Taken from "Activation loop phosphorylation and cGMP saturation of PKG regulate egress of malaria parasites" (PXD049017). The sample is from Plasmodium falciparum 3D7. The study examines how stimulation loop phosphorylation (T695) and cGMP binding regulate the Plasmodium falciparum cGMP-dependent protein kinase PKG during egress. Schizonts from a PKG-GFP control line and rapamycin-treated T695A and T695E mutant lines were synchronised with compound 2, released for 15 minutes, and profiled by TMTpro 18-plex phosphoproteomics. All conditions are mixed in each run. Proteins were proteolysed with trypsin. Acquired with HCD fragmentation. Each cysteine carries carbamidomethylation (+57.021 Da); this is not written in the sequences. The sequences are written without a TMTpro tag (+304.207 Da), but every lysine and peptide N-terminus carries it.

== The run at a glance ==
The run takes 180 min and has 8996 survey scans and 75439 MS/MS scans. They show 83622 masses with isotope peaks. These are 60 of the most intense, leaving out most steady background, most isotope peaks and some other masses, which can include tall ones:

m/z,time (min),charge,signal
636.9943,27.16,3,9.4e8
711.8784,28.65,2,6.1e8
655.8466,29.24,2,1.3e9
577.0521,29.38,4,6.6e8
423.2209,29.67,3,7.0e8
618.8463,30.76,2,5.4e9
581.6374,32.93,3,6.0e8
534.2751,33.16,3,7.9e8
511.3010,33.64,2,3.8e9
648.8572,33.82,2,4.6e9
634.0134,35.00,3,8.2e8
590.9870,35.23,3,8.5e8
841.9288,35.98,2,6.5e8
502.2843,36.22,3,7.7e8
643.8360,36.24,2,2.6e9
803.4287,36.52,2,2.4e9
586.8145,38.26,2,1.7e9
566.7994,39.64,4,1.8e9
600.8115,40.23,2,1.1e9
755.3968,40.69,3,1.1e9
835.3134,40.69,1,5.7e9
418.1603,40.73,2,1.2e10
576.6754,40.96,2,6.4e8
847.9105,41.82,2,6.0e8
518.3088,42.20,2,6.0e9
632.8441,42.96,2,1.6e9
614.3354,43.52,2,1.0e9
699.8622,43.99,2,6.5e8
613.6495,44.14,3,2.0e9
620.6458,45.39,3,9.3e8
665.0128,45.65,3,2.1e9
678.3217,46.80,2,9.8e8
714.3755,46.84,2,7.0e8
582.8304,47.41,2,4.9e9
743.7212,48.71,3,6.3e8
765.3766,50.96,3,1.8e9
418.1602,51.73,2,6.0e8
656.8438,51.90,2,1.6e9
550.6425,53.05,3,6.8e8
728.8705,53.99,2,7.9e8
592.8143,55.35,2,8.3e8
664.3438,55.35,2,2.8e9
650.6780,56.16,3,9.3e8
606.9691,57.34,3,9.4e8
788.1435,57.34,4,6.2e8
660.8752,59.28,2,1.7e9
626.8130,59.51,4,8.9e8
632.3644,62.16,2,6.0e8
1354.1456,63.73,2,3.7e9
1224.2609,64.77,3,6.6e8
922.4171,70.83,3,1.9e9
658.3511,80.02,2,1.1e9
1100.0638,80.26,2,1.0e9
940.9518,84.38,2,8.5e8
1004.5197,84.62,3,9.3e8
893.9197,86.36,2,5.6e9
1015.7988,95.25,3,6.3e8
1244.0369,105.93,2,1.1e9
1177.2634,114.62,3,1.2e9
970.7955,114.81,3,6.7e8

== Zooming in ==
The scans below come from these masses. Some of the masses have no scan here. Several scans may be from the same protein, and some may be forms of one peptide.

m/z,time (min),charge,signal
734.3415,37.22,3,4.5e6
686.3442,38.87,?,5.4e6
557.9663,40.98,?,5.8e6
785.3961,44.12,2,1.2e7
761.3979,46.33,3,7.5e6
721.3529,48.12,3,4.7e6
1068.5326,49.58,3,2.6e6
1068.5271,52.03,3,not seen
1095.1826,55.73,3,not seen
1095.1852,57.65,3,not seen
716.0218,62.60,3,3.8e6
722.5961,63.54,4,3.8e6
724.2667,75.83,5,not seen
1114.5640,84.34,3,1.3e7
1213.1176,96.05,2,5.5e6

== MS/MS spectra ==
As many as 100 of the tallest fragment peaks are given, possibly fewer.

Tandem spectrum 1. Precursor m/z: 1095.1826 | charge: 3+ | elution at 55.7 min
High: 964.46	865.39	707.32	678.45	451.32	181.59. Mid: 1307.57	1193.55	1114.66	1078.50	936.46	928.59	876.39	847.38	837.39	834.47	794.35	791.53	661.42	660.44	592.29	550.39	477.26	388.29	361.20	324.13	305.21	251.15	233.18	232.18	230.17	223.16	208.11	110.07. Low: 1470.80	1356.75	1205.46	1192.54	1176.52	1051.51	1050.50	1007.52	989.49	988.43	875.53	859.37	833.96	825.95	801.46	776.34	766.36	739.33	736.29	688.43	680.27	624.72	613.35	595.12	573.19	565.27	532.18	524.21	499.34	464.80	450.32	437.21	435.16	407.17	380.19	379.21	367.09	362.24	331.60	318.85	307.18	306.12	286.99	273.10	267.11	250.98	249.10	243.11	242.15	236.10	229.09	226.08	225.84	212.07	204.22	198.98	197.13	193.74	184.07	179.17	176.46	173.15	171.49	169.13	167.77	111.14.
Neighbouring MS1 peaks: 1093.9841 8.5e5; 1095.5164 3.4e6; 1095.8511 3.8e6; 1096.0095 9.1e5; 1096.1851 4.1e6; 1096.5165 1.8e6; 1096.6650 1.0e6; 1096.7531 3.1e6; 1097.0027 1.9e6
Top candidate: GDDDSAVNNNGSS[Phospho]PVNNQGEHIQVK
Conf.: 75%
Runners-up: GDDDSAVNNNGS[Phospho]SPVNNQGEHIQVK, 20%
The fragments leave the site open.
Labelled peaks (first sequence):
| m/z | ion |
|---|---|
| 451.32 | y1 |
| 865.39 | b6 |
| 678.45 | y3 |
| 707.32 | b4 |
| 964.46 | b7 |
| 791.53 | y4 |
| 550.39 | y2 |
| 110.07 | H immonium |
| 794.35 | b5 |
| 305.21 | tag ion |
| 592.29 | b3 |
| 661.42 | y3-NH3 |
| 1078.50 | b8 |
| 837.39 | a6 |
| 477.26 | b2 |
| 928.59 | y5 |
| 324.13 | GEH internal |
| 847.38 | b6-H2O |
| 1114.66 | y7 |
| 223.16 | HI-CO internal |
| 936.46 | a7 |
| 834.47 | y12²⁺+i |
| 251.15 | HI internal |
| 660.44 | y3-H2O |
| 169.13 | PV-CO internal |
| 776.34 | b5-H2O |
| 362.24 | b1 |
| 380.19 | EHI internal |
| 249.10 | EH-H2O internal |
| 229.09 | NN internal |
| 464.80 | y5²⁺ |
| 1192.54 | b9 |
| 379.21 | HIQ internal |
| 766.36 | a5 |
| 306.12 | GEH-H2O internal |
| 833.96 | y12²⁺ |
| 267.11 | EH internal |
| 1051.51 | a8+i |
| 989.49 | y15²⁺ |
| 1050.50 | a8 |
| 437.21 | GEHI internal |
| 1356.75 | y9 |
| 613.35 | y8-NH3²⁺ |
| 1470.80 | y10 |
| 242.15 | IQ internal |
| 197.13 | PV internal |
| 243.11 | NQ internal |

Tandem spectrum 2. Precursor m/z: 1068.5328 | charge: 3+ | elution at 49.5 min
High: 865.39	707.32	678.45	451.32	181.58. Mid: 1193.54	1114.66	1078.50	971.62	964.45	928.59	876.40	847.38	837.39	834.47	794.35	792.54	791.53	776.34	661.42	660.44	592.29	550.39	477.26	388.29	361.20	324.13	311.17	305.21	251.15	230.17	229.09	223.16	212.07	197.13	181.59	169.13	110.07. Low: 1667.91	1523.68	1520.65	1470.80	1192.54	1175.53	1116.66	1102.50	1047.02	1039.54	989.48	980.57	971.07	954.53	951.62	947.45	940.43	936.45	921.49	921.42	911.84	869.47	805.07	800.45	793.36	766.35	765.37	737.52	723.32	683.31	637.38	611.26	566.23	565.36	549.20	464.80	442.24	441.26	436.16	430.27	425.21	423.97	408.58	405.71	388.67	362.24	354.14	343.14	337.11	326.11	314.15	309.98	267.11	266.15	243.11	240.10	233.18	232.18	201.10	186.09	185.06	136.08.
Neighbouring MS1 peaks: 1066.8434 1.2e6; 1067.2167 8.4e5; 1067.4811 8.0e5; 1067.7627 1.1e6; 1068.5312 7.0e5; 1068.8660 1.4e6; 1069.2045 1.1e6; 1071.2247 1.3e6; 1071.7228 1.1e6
Top candidate: GDDDSAVNNNGSSPVNNQGEHIQVK
Conf.: 99%
Labelled peaks:
| m/z | ion |
|---|---|
| 451.32 | y1 |
| 865.39 | b6 |
| 707.32 | b4 |
| 678.45 | y3 |
| 964.45 | b7 |
| 550.39 | y2 |
| 794.35 | b5 |
| 110.07 | H immonium |
| 305.21 | tag ion |
| 592.29 | b3 |
| 477.26 | b2 |
| 837.39 | a6 |
| 928.59 | y5 |
| 229.09 | NN internal |
| 661.42 | y3-NH3 |
| 1078.50 | b8 |
| 791.53 | y4 |
| 324.13 | GEH internal |
| 847.38 | b6-H2O |
| 311.17 | PVN internal |
| 251.15 | HI internal |
| 223.16 | HI-CO internal |
| 776.34 | b5-H2O |
| 169.13 | PV-CO internal |
| 660.44 | y3-H2O |
| 197.13 | PV internal |
| 1114.66 | y7 |
| 1193.54 | b9+i |
| 1192.54 | b9 |
| 343.14 | NNN internal |
| 243.11 | NQ internal |
| 362.24 | b1 |
| 1470.80 | y10 |
| 936.45 | a7 |
| 425.21 | PVNN internal |
| 267.11 | EH internal |
| 766.35 | a5 |
| 1520.65 | b13-NH3 |
| 201.10 | NN-CO internal |
| 464.80 | y5²⁺ |
| 186.09 | QG internal |

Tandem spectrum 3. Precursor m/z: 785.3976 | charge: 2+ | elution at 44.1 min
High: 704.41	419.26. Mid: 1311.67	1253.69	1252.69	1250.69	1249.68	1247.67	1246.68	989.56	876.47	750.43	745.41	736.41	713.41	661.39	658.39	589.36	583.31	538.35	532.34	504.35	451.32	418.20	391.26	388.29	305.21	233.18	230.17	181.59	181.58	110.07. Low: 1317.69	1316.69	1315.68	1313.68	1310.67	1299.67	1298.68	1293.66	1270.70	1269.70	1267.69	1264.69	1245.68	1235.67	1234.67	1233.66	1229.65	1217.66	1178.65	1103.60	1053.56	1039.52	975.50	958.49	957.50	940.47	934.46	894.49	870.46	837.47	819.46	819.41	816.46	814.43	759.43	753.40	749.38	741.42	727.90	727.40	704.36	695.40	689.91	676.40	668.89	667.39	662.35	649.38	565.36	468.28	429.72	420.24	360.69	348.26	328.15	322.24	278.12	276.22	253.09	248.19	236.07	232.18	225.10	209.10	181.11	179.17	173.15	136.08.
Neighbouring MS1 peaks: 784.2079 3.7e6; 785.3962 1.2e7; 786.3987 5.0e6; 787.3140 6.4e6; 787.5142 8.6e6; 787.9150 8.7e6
Top candidate: NIGS[Phospho]M[Oxidation]ESK
Conf.: 99%
Labelled peaks:
| m/z | ion |
|---|---|
| 419.26 | b1 |
| 504.35 | a2 |
| 736.41 | precursor-H3PO4²⁺ |
| 305.21 | tag ion |
| 532.34 | b2 |
| 538.35 | y2 |
| 451.32 | y1 |
| 658.39 | b4-H3PO4 |
| 589.36 | b3 |
| 391.26 | a1 |
| 750.43 | y4-CH4SO |
| 667.39 | y3 |
| 753.40 | precursor-CH4SO²⁺ |
| 940.47 | y6-H3PO4 |
| 649.38 | y3-H2O |
| 934.46 | b6-H3PO4 |
| 1053.56 | y7-H3PO4 |
| 814.43 | y4 |

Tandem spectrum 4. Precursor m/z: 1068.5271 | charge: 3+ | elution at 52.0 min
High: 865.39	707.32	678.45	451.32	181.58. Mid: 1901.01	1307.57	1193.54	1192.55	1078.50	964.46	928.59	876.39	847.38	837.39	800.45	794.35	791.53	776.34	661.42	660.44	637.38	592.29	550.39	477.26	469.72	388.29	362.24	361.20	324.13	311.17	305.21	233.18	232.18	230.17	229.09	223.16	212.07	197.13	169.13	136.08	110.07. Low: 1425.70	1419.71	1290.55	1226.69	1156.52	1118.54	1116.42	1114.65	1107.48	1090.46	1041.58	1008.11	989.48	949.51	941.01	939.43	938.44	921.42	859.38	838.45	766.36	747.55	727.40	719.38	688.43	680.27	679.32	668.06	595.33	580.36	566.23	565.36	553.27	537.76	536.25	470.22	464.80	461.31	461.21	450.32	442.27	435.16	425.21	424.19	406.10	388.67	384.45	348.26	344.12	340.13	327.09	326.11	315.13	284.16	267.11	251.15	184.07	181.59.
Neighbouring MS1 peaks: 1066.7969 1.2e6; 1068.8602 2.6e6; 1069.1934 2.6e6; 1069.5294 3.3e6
Same precursor as scan 2, but 3 min later. Recurring here: scan 2's b9, y1, y2, y3, y4, y5, y5²⁺ and y7.
Top candidate: GDDDSAVNNNGSSPVNNQGEHIQVK
Conf.: 99%
Labelled peaks:
| m/z | ion |
|---|---|
| 451.32 | y1 |
| 865.39 | b6 |
| 707.32 | b4 |
| 678.45 | y3 |
| 110.07 | H immonium |
| 550.39 | y2 |
| 794.35 | b5 |
| 964.46 | b7 |
| 305.21 | tag ion |
| 791.53 | y4 |
| 592.29 | b3 |
| 324.13 | GEH internal |
| 229.09 | NN internal |
| 661.42 | y3-NH3 |
| 477.26 | b2 |
| 837.39 | a6 |
| 311.17 | PVN internal |
| 847.38 | b6-H2O |
| 1078.50 | b8 |
| 928.59 | y5 |
| 776.34 | b5-H2O |
| 1192.55 | b9 |
| 362.24 | b1 |
| 223.16 | HI-CO internal |
| 169.13 | PV-CO internal |
| 197.13 | PV internal |
| 660.44 | y3-H2O |
| 251.15 | HI internal |
| 425.21 | PVNN internal |
| 1114.65 | y7 |
| 464.80 | y5²⁺ |
| 766.36 | a5 |
| 267.11 | EH internal |
| 949.51 | y15²⁺ |
| 315.13 | QGE internal |
| 284.16 | SPV internal |
| 553.27 | PVNNQ internal |
| 727.40 | y10-NH3²⁺ |

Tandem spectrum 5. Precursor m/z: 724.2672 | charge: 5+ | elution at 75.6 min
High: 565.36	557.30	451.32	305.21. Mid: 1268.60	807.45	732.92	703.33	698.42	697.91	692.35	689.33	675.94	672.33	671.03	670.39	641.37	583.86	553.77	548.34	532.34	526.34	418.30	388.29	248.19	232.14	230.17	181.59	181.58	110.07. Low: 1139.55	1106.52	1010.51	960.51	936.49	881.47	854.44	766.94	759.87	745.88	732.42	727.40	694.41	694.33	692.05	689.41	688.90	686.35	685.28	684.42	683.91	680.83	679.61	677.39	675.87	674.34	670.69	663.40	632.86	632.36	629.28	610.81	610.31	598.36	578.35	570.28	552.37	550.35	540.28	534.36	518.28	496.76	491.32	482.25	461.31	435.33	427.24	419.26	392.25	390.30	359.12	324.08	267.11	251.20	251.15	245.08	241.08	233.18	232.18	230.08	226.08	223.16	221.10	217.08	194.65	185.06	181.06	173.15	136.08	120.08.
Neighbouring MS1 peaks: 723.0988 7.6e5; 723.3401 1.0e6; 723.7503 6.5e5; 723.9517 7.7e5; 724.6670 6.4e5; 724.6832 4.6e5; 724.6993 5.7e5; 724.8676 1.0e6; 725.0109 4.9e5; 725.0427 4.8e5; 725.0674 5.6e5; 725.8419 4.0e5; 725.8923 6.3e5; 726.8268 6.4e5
Top candidate: unassigned

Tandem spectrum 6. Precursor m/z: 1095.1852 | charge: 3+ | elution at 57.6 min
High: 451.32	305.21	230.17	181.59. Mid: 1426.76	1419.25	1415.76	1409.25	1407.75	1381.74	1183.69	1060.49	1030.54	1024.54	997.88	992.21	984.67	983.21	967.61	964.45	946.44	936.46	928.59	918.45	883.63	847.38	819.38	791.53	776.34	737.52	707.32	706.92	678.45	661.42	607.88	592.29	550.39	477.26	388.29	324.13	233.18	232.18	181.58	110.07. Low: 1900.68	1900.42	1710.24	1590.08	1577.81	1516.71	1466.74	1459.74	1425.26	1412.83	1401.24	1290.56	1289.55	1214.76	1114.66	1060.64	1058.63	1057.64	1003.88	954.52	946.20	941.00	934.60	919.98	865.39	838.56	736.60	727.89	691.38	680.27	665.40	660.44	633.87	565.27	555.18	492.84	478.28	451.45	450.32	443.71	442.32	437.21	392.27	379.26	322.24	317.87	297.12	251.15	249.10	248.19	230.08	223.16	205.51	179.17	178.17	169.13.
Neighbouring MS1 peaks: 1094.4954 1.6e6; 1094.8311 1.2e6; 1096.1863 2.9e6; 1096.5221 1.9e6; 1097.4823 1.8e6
Against scan 2, this peptide measures about 79.96 Da heavier. Shared peaks include that scan's b6, b7, y1, y2, y3, y4, y5 and y7.
Top candidate: GDDDSAVNNNGSS[Phospho]PVNNQGEHIQVK
Conf.: 50%
Runners-up: GDDDS[Phospho]AVNNNGSSPVNNQGEHIQVK, 25%; GDDDSAVNNNGS[Phospho]SPVNNQGEHIQVK, 20%
The fragments leave the site open.
Labelled peaks (first sequence):
| m/z | ion |
|---|---|
| 451.32 | y1 |
| 305.21 | tag ion |
| 678.45 | y3 |
| 847.38 | b6-H2O |
| 707.32 | b4 |
| 592.29 | b3 |
| 776.34 | b5-H2O |
| 550.39 | y2 |
| 110.07 | H immonium |
| 477.26 | b2 |
| 791.53 | y4 |
| 928.59 | y5 |
| 946.44 | b7-H2O |
| 324.13 | GEH internal |
| 1060.49 | b8-H2O |
| 661.42 | y3-NH3 |
| 964.45 | b7 |
| 936.46 | a7 |
| 1290.56 | b10-NH3+i |
| 1289.55 | b10-NH3 |
| 660.44 | y3-H2O |
| 1114.66 | y7 |
| 865.39 | b6 |
| 1057.64 | y6 |
| 478.28 | HIQV internal |
| 437.21 | GEHI internal |

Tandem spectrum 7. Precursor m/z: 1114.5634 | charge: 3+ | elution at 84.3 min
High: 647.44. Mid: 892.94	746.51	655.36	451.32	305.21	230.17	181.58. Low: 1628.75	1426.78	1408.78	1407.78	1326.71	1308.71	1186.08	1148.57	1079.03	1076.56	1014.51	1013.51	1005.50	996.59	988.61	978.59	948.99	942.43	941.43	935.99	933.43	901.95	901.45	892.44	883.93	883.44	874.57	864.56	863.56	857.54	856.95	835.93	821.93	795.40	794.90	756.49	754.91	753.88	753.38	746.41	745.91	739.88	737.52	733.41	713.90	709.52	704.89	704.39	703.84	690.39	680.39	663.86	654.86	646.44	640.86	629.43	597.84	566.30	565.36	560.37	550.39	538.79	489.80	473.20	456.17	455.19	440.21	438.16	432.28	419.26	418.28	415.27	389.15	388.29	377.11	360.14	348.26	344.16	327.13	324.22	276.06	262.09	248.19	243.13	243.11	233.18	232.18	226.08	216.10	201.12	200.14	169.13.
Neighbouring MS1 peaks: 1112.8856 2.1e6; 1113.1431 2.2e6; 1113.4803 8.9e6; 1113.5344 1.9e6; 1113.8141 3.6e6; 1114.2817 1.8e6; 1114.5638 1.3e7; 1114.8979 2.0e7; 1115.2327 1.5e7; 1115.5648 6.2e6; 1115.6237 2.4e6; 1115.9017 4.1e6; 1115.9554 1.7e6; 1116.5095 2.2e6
Top candidate: KGS[Phospho]DSENVTCDIEETNQVPVK
Conf.: 99%
Labelled peaks:
| m/z | ion |
|---|---|
| 647.44 | y3 |
| 451.32 | y1 |
| 305.21 | tag ion |
| 746.51 | y4 |
| 655.36 | b7-H3PO4²⁺+i |
| 550.39 | y2 |
| 654.86 | b7-H3PO4²⁺ |
| 892.44 | b11-H3PO4²⁺ |
| 737.52 | b1 |
| 704.89 | b8-H3PO4²⁺+i |
| 489.80 | b4-H3PO4²⁺ |
| 377.11 | TCD internal |
| 276.06 | CD internal |
| 978.59 | b4-H3PO4 |
| 243.11 | NQ internal |
| 703.84 | b7²⁺ |
| 704.39 | b8-H3PO4²⁺ |
| 1308.71 | b7-H3PO4 |
| 754.91 | b9-H3PO4²⁺ |
| 344.16 | TNQ internal |
| 753.88 | b8²⁺+i |
| 432.28 | b3-H3PO4²⁺ |
| 389.15 | CDI internal |
| 941.43 | b11²⁺ |
| 324.22 | y3²⁺ |
| 988.61 | y6 |
| 629.43 | y3-H2O |
| 795.40 | b9-H2O²⁺+i |
| 948.99 | b12-H3PO4²⁺ |
| 201.12 | VT internal |
| 216.10 | TN internal |
| 597.84 | b6-H3PO4²⁺ |
| 1013.51 | b13-H3PO4²⁺ |
| 1408.78 | b8-H3PO4+i |
| 753.38 | b8²⁺ |
| 709.52 | a1 |
| 538.79 | b4²⁺ |
| 857.54 | y5-NH3 |
| 864.56 | b3-H3PO4+i |
| 473.20 | ETNQ internal |
| 863.56 | b3-H3PO4 |
| 794.90 | b9-H2O²⁺ |
| 262.09 | TC internal |
| 243.13 | IE internal |
| 1407.78 | b8-H3PO4 |
| 1076.56 | b4 |
| 874.57 | y5 |
| 360.14 | EET internal |

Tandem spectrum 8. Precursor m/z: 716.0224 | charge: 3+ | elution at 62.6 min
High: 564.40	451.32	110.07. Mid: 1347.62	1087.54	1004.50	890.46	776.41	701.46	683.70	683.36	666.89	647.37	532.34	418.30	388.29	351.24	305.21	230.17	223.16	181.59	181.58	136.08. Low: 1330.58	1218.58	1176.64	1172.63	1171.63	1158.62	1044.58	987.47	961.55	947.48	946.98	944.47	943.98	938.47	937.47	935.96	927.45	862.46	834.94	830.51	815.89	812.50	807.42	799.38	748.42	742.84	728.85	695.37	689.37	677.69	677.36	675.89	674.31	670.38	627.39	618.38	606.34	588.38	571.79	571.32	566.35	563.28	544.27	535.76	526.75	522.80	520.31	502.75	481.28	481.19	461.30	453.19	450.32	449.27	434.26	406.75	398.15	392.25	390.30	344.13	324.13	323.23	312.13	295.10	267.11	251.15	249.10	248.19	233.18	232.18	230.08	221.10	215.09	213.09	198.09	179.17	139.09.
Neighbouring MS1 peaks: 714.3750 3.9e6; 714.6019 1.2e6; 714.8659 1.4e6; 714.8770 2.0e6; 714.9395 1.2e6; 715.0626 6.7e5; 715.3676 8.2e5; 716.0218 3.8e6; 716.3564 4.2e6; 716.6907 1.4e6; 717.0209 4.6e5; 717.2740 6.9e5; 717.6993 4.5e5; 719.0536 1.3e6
Top candidate: INDENNT[Phospho]MEHIK
Conf.: 99%
Labelled peaks:
| m/z | ion |
|---|---|
| 451.32 | y1 |
| 564.40 | y2 |
| 110.07 | H immonium |
| 647.37 | b3 |
| 305.21 | tag ion |
| 701.46 | y3 |
| 351.24 | y3²⁺ |
| 418.30 | b1 |
| 683.70 | precursor-H3PO4³⁺+i |
| 890.46 | b5 |
| 776.41 | b4 |
| 1004.50 | b6 |
| 683.36 | precursor-H3PO4³⁺ |
| 1087.54 | b7-H3PO4 |
| 532.34 | b2 |
| 223.16 | HI-CO internal |
| 1347.62 | b9-H3PO4 |
| 830.51 | y4 |
| 267.11 | EH internal |
| 522.80 | y6-H3PO4²⁺ |
| 390.30 | a1 |
| 742.84 | b10-H3PO4²⁺ |
| 251.15 | HI internal |
| 961.55 | y5 |
| 249.10 | EH-H2O internal |
| 398.15 | MEH internal |
| 812.50 | y4-H2O |
| 481.28 | y5²⁺ |
| 987.47 | b6-NH3 |
| 1218.58 | b8-H3PO4 |
| 799.38 | b11-H3PO4²⁺ |
| 815.89 | y11-H3PO4²⁺ |
| 406.75 | y4-H2O²⁺ |
| 1158.62 | y7-H3PO4 |
| 862.46 | a5 |
| 1044.58 | y6-H3PO4 |
| 230.08 | ND internal |
| 748.42 | a4 |

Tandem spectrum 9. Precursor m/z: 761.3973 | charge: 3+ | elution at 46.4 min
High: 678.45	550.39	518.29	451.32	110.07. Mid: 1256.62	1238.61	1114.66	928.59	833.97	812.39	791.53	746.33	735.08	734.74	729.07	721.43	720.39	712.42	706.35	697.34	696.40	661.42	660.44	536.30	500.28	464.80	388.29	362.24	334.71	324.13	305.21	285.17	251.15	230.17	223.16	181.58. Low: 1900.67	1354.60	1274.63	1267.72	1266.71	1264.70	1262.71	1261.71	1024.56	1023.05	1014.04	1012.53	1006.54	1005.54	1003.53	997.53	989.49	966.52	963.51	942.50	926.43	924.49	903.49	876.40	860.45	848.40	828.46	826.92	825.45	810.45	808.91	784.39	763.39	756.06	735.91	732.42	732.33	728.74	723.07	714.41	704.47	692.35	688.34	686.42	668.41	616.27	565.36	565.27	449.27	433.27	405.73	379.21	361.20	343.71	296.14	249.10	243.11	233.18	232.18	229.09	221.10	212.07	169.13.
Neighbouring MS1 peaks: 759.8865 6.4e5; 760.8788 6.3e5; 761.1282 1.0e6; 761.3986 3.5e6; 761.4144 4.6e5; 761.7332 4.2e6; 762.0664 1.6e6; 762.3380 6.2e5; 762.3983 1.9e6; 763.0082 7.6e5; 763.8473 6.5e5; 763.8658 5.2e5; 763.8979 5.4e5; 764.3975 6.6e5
Against scan 4, this peptide measures about 921.39 Da lighter. Recurring here: that scan's b1, y1, y2, y3, y4, y5, y5²⁺ and y7.
Top candidate: GSS[Phospho]PVNNQGEHIQVK
Conf.: 99%
Labelled peaks:
| m/z | ion |
|---|---|
| 451.32 | y1 |
| 518.29 | b3-H3PO4 |
| 678.45 | y3 |
| 110.07 | H immonium |
| 550.39 | y2 |
| 791.53 | y4 |
| 305.21 | tag ion |
| 661.42 | y3-NH3 |
| 362.24 | b1 |
| 812.39 | b5 |
| 464.80 | y5²⁺ |
| 928.59 | y5 |
| 324.13 | GEH internal |
| 223.16 | HI-CO internal |
| 660.44 | y3-H2O |
| 697.34 | b11-H3PO4²⁺ |
| 1114.66 | y7 |
| 746.33 | b11²⁺ |
| 1256.62 | b10-H3PO4 |
| 251.15 | HI internal |
| 833.97 | y12²⁺ |
| 616.27 | b3 |
| 784.39 | a5 |
| 1354.60 | b10 |
| 449.27 | b2 |
| 714.41 | b5-H3PO4 |
| 379.21 | HIQ internal |
| 229.09 | NN internal |
| 926.43 | b6 |
| 735.91 | y10²⁺ |
| 728.74 | precursor-H3PO4³⁺ |
| 828.46 | b6-H3PO4 |
| 942.50 | b7-H3PO4 |
| 825.45 | y12-NH3²⁺ |
| 243.11 | NQ internal |

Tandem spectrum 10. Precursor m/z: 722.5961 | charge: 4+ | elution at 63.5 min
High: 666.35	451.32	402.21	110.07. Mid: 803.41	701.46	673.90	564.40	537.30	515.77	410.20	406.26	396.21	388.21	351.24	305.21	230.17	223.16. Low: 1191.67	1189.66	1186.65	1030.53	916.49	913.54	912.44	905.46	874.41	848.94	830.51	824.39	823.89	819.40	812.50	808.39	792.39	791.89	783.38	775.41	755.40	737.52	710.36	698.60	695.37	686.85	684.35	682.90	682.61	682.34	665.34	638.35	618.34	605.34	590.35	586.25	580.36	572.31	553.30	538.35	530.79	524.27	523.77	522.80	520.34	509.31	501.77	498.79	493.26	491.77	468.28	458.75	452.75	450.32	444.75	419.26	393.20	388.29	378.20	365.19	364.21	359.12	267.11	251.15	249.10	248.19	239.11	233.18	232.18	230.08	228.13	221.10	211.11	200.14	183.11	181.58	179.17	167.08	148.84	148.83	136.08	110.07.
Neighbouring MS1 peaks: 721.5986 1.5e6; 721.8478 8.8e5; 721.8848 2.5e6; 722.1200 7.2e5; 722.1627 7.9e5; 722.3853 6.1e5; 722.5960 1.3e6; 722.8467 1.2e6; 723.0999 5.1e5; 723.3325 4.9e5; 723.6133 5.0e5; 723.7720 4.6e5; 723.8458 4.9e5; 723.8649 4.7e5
Against scan 8, this peptide measures about 741.31 Da heavier. Recurring here: scan 8's y1, y2, y3, y3²⁺ and y4.
Top candidate: TMEHININDENNT[Phospho]M[Oxidation]EHIK
Conf.: 99%
Labelled peaks:
| m/z | ion |
|---|---|
| 110.07 | H immonium |
| 666.35 | b3 |
| 451.32 | y1 |
| 402.21 | b4²⁺ |
| 564.40 | y2 |
| 515.77 | b6²⁺ |
| 803.41 | b4 |
| 701.46 | y3 |
| 305.21 | tag ion |
| 406.26 | b1 |
| 537.30 | b2 |
| 223.16 | HI-CO internal |
| 351.24 | y3²⁺ |
| 458.75 | b5²⁺ |
| 638.35 | a3 |
| 228.13 | IN internal |
| 200.14 | IN-CO internal |
| 267.11 | EH internal |
| 830.51 | y4 |
| 775.41 | a4 |
| 251.15 | HI internal |
| 249.10 | EH-H2O internal |
| 230.08 | ND internal |
| 530.79 | y6-H3PO4²⁺ |
| 808.39 | b11²⁺ |
| 686.85 | b9²⁺ |
| 1030.53 | b6 |
| 572.31 | b7²⁺ |
| 509.31 | a2 |
| 812.50 | y4-H2O |
| 359.12 | NDE internal |
| 824.39 | y11-H3PO4²⁺+i |
| 913.54 | y5-CH4SO |
| 916.49 | b5 |
| 365.19 | HIN internal |
| 239.11 | EH-CO internal |
| 823.89 | y11-H3PO4²⁺ |
| 393.20 | b4-H2O²⁺ |

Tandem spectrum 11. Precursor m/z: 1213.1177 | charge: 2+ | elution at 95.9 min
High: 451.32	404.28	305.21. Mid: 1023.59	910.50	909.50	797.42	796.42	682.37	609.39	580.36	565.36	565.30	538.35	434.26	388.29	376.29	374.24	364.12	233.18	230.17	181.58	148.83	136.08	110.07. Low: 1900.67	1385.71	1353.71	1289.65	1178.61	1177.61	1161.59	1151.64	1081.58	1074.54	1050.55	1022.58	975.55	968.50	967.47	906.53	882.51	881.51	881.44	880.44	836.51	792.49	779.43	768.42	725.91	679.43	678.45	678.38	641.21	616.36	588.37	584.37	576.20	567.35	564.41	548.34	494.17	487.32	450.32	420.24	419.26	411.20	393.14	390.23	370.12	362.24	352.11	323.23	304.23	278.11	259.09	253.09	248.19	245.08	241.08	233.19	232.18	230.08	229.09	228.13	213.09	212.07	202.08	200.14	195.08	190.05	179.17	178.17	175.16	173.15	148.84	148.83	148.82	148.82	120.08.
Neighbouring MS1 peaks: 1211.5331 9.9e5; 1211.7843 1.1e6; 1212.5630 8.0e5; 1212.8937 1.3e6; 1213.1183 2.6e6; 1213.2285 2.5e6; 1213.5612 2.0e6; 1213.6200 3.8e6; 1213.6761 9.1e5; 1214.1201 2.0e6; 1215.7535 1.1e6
Top candidate: VYDNIIQSDS[Phospho]NNLNK
Conf.: 80%
Runners-up: VYDNIIQS[Phospho]DSNNLNK, 20%
The fragments leave the site open.
Labelled peaks (first sequence):
| m/z | ion |
|---|---|
| 305.21 | tag ion |
| 451.32 | y1 |
| 404.28 | b1 |
| 797.42 | b4+i |
| 796.42 | b4 |
| 682.37 | b3 |
| 376.29 | a1 |
| 565.36 | y2 |
| 909.50 | b5 |
| 136.08 | Y immonium |
| 1022.58 | b6 |
| 881.51 | a5 |
| 567.35 | b2 |
| 393.14 | YDN internal |
| 678.45 | y3 |
| 548.34 | y2-NH3 |
| 975.55 | y6-H3PO4 |
| 792.49 | y4 |
| 1177.61 | y8-H3PO4 |
| 768.42 | a4 |
| 906.53 | y5 |

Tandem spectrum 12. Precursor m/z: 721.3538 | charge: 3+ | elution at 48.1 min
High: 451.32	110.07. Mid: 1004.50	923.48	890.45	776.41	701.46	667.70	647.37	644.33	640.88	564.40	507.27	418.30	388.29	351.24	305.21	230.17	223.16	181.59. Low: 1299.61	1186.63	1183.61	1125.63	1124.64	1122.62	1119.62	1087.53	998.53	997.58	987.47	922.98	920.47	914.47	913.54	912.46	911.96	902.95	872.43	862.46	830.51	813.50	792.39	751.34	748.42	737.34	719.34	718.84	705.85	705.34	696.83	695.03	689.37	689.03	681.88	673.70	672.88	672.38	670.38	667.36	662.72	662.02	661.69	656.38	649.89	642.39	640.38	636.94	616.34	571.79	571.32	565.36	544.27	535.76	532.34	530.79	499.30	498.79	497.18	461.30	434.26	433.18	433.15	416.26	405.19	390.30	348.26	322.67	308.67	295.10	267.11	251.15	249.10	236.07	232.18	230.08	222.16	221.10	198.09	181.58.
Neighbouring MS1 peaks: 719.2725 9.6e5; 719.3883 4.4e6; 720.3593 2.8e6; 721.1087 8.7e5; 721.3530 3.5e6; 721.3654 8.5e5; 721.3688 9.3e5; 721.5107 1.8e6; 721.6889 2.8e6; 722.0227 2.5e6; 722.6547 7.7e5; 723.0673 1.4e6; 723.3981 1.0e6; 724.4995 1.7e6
Relative to scan 8, the neutral mass is about 15.99 Da heavier. Recurring here: that scan's b4, b5, b6, y1, y2, y3, y3²⁺ and y4.
Top candidate: INDENNT[Phospho]M[Oxidation]EHIK
Conf.: 99%
Labelled peaks:
| m/z | ion |
|---|---|
| 451.32 | y1 |
| 110.07 | H immonium |
| 564.40 | y2 |
| 305.21 | tag ion |
| 647.37 | b3 |
| 418.30 | b1 |
| 1004.50 | b6 |
| 890.45 | b5 |
| 776.41 | b4 |
| 701.46 | y3 |
| 351.24 | y3²⁺ |
| 223.16 | HI-CO internal |
| 390.30 | a1 |
| 532.34 | b2 |
| 1087.53 | b7-H3PO4 |
| 830.51 | y4 |
| 251.15 | HI internal |
| 249.10 | EH-H2O internal |
| 862.46 | a5 |
| 267.11 | EH internal |
| 748.42 | a4 |
| 913.54 | y5-CH4SO |
| 230.08 | ND internal |
| 530.79 | y6-H3PO4²⁺ |
| 987.47 | b6-NH3 |

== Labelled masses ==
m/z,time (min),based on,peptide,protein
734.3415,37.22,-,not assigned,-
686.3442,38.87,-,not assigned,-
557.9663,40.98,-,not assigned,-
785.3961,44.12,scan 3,NIGS[Phospho]M[Oxidation]ESK,Uncharacterized protein (Q8IJK5)
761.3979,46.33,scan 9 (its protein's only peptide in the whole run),GSS[Phospho]PVNNQGEHIQVK,Small ubiquitin-related modifier (Q8I444) (rests on one peptide)
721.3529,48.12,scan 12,INDENNT[Phospho]M[Oxidation]EHIK,Uncharacterized protein (Q8IJK5)
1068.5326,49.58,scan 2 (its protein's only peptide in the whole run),GDDDSAVNNNGSSPVNNQGEHIQVK,Small ubiquitin-related modifier (Q8I444) (rests on one peptide)
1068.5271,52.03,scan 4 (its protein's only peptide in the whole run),GDDDSAVNNNGSSPVNNQGEHIQVK,Small ubiquitin-related modifier (Q8I444) (rests on one peptide)
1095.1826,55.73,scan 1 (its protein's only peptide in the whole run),GDDDSAVNNNGSS[Phospho]PVNNQGEHIQVK (site uncertain),Small ubiquitin-related modifier (Q8I444) (rests on one peptide)
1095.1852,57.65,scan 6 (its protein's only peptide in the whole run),GDDDSAVNNNGSS[Phospho]PVNNQGEHIQVK (site uncertain),Small ubiquitin-related modifier (Q8I444) (rests on one peptide)
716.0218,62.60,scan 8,INDENNT[Phospho]MEHIK,Uncharacterized protein (Q8IJK5)
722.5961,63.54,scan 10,TMEHININDENNT[Phospho]M[Oxidation]EHIK,Uncharacterized protein (Q8IJK5)
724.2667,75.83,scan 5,not assigned,-
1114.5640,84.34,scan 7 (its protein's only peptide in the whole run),KGS[Phospho]DSENVTCDIEETNQVPVK,protein S-acyltransferase (Q8IBV4) (rests on one peptide)
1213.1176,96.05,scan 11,VYDNIIQSDS[Phospho]NNLNK (site uncertain),Uncharacterized protein (Q8IJK5)

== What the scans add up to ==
- Scans 1, 2, 4, 6 and 9: 2 peptides of Small ubiquitin-related modifier (PF3D7_0505800, Q8I444). These scans cover residues 2-26 of its 100 residues.
- Scans 3, 8, 10, 11 and 12: 4 peptides of Uncharacterized protein (PF3D7_1019700, Q8IJK5). These scans cover residues 600-614, 890-901, 932-949 and 991-998 of its 1074 residues.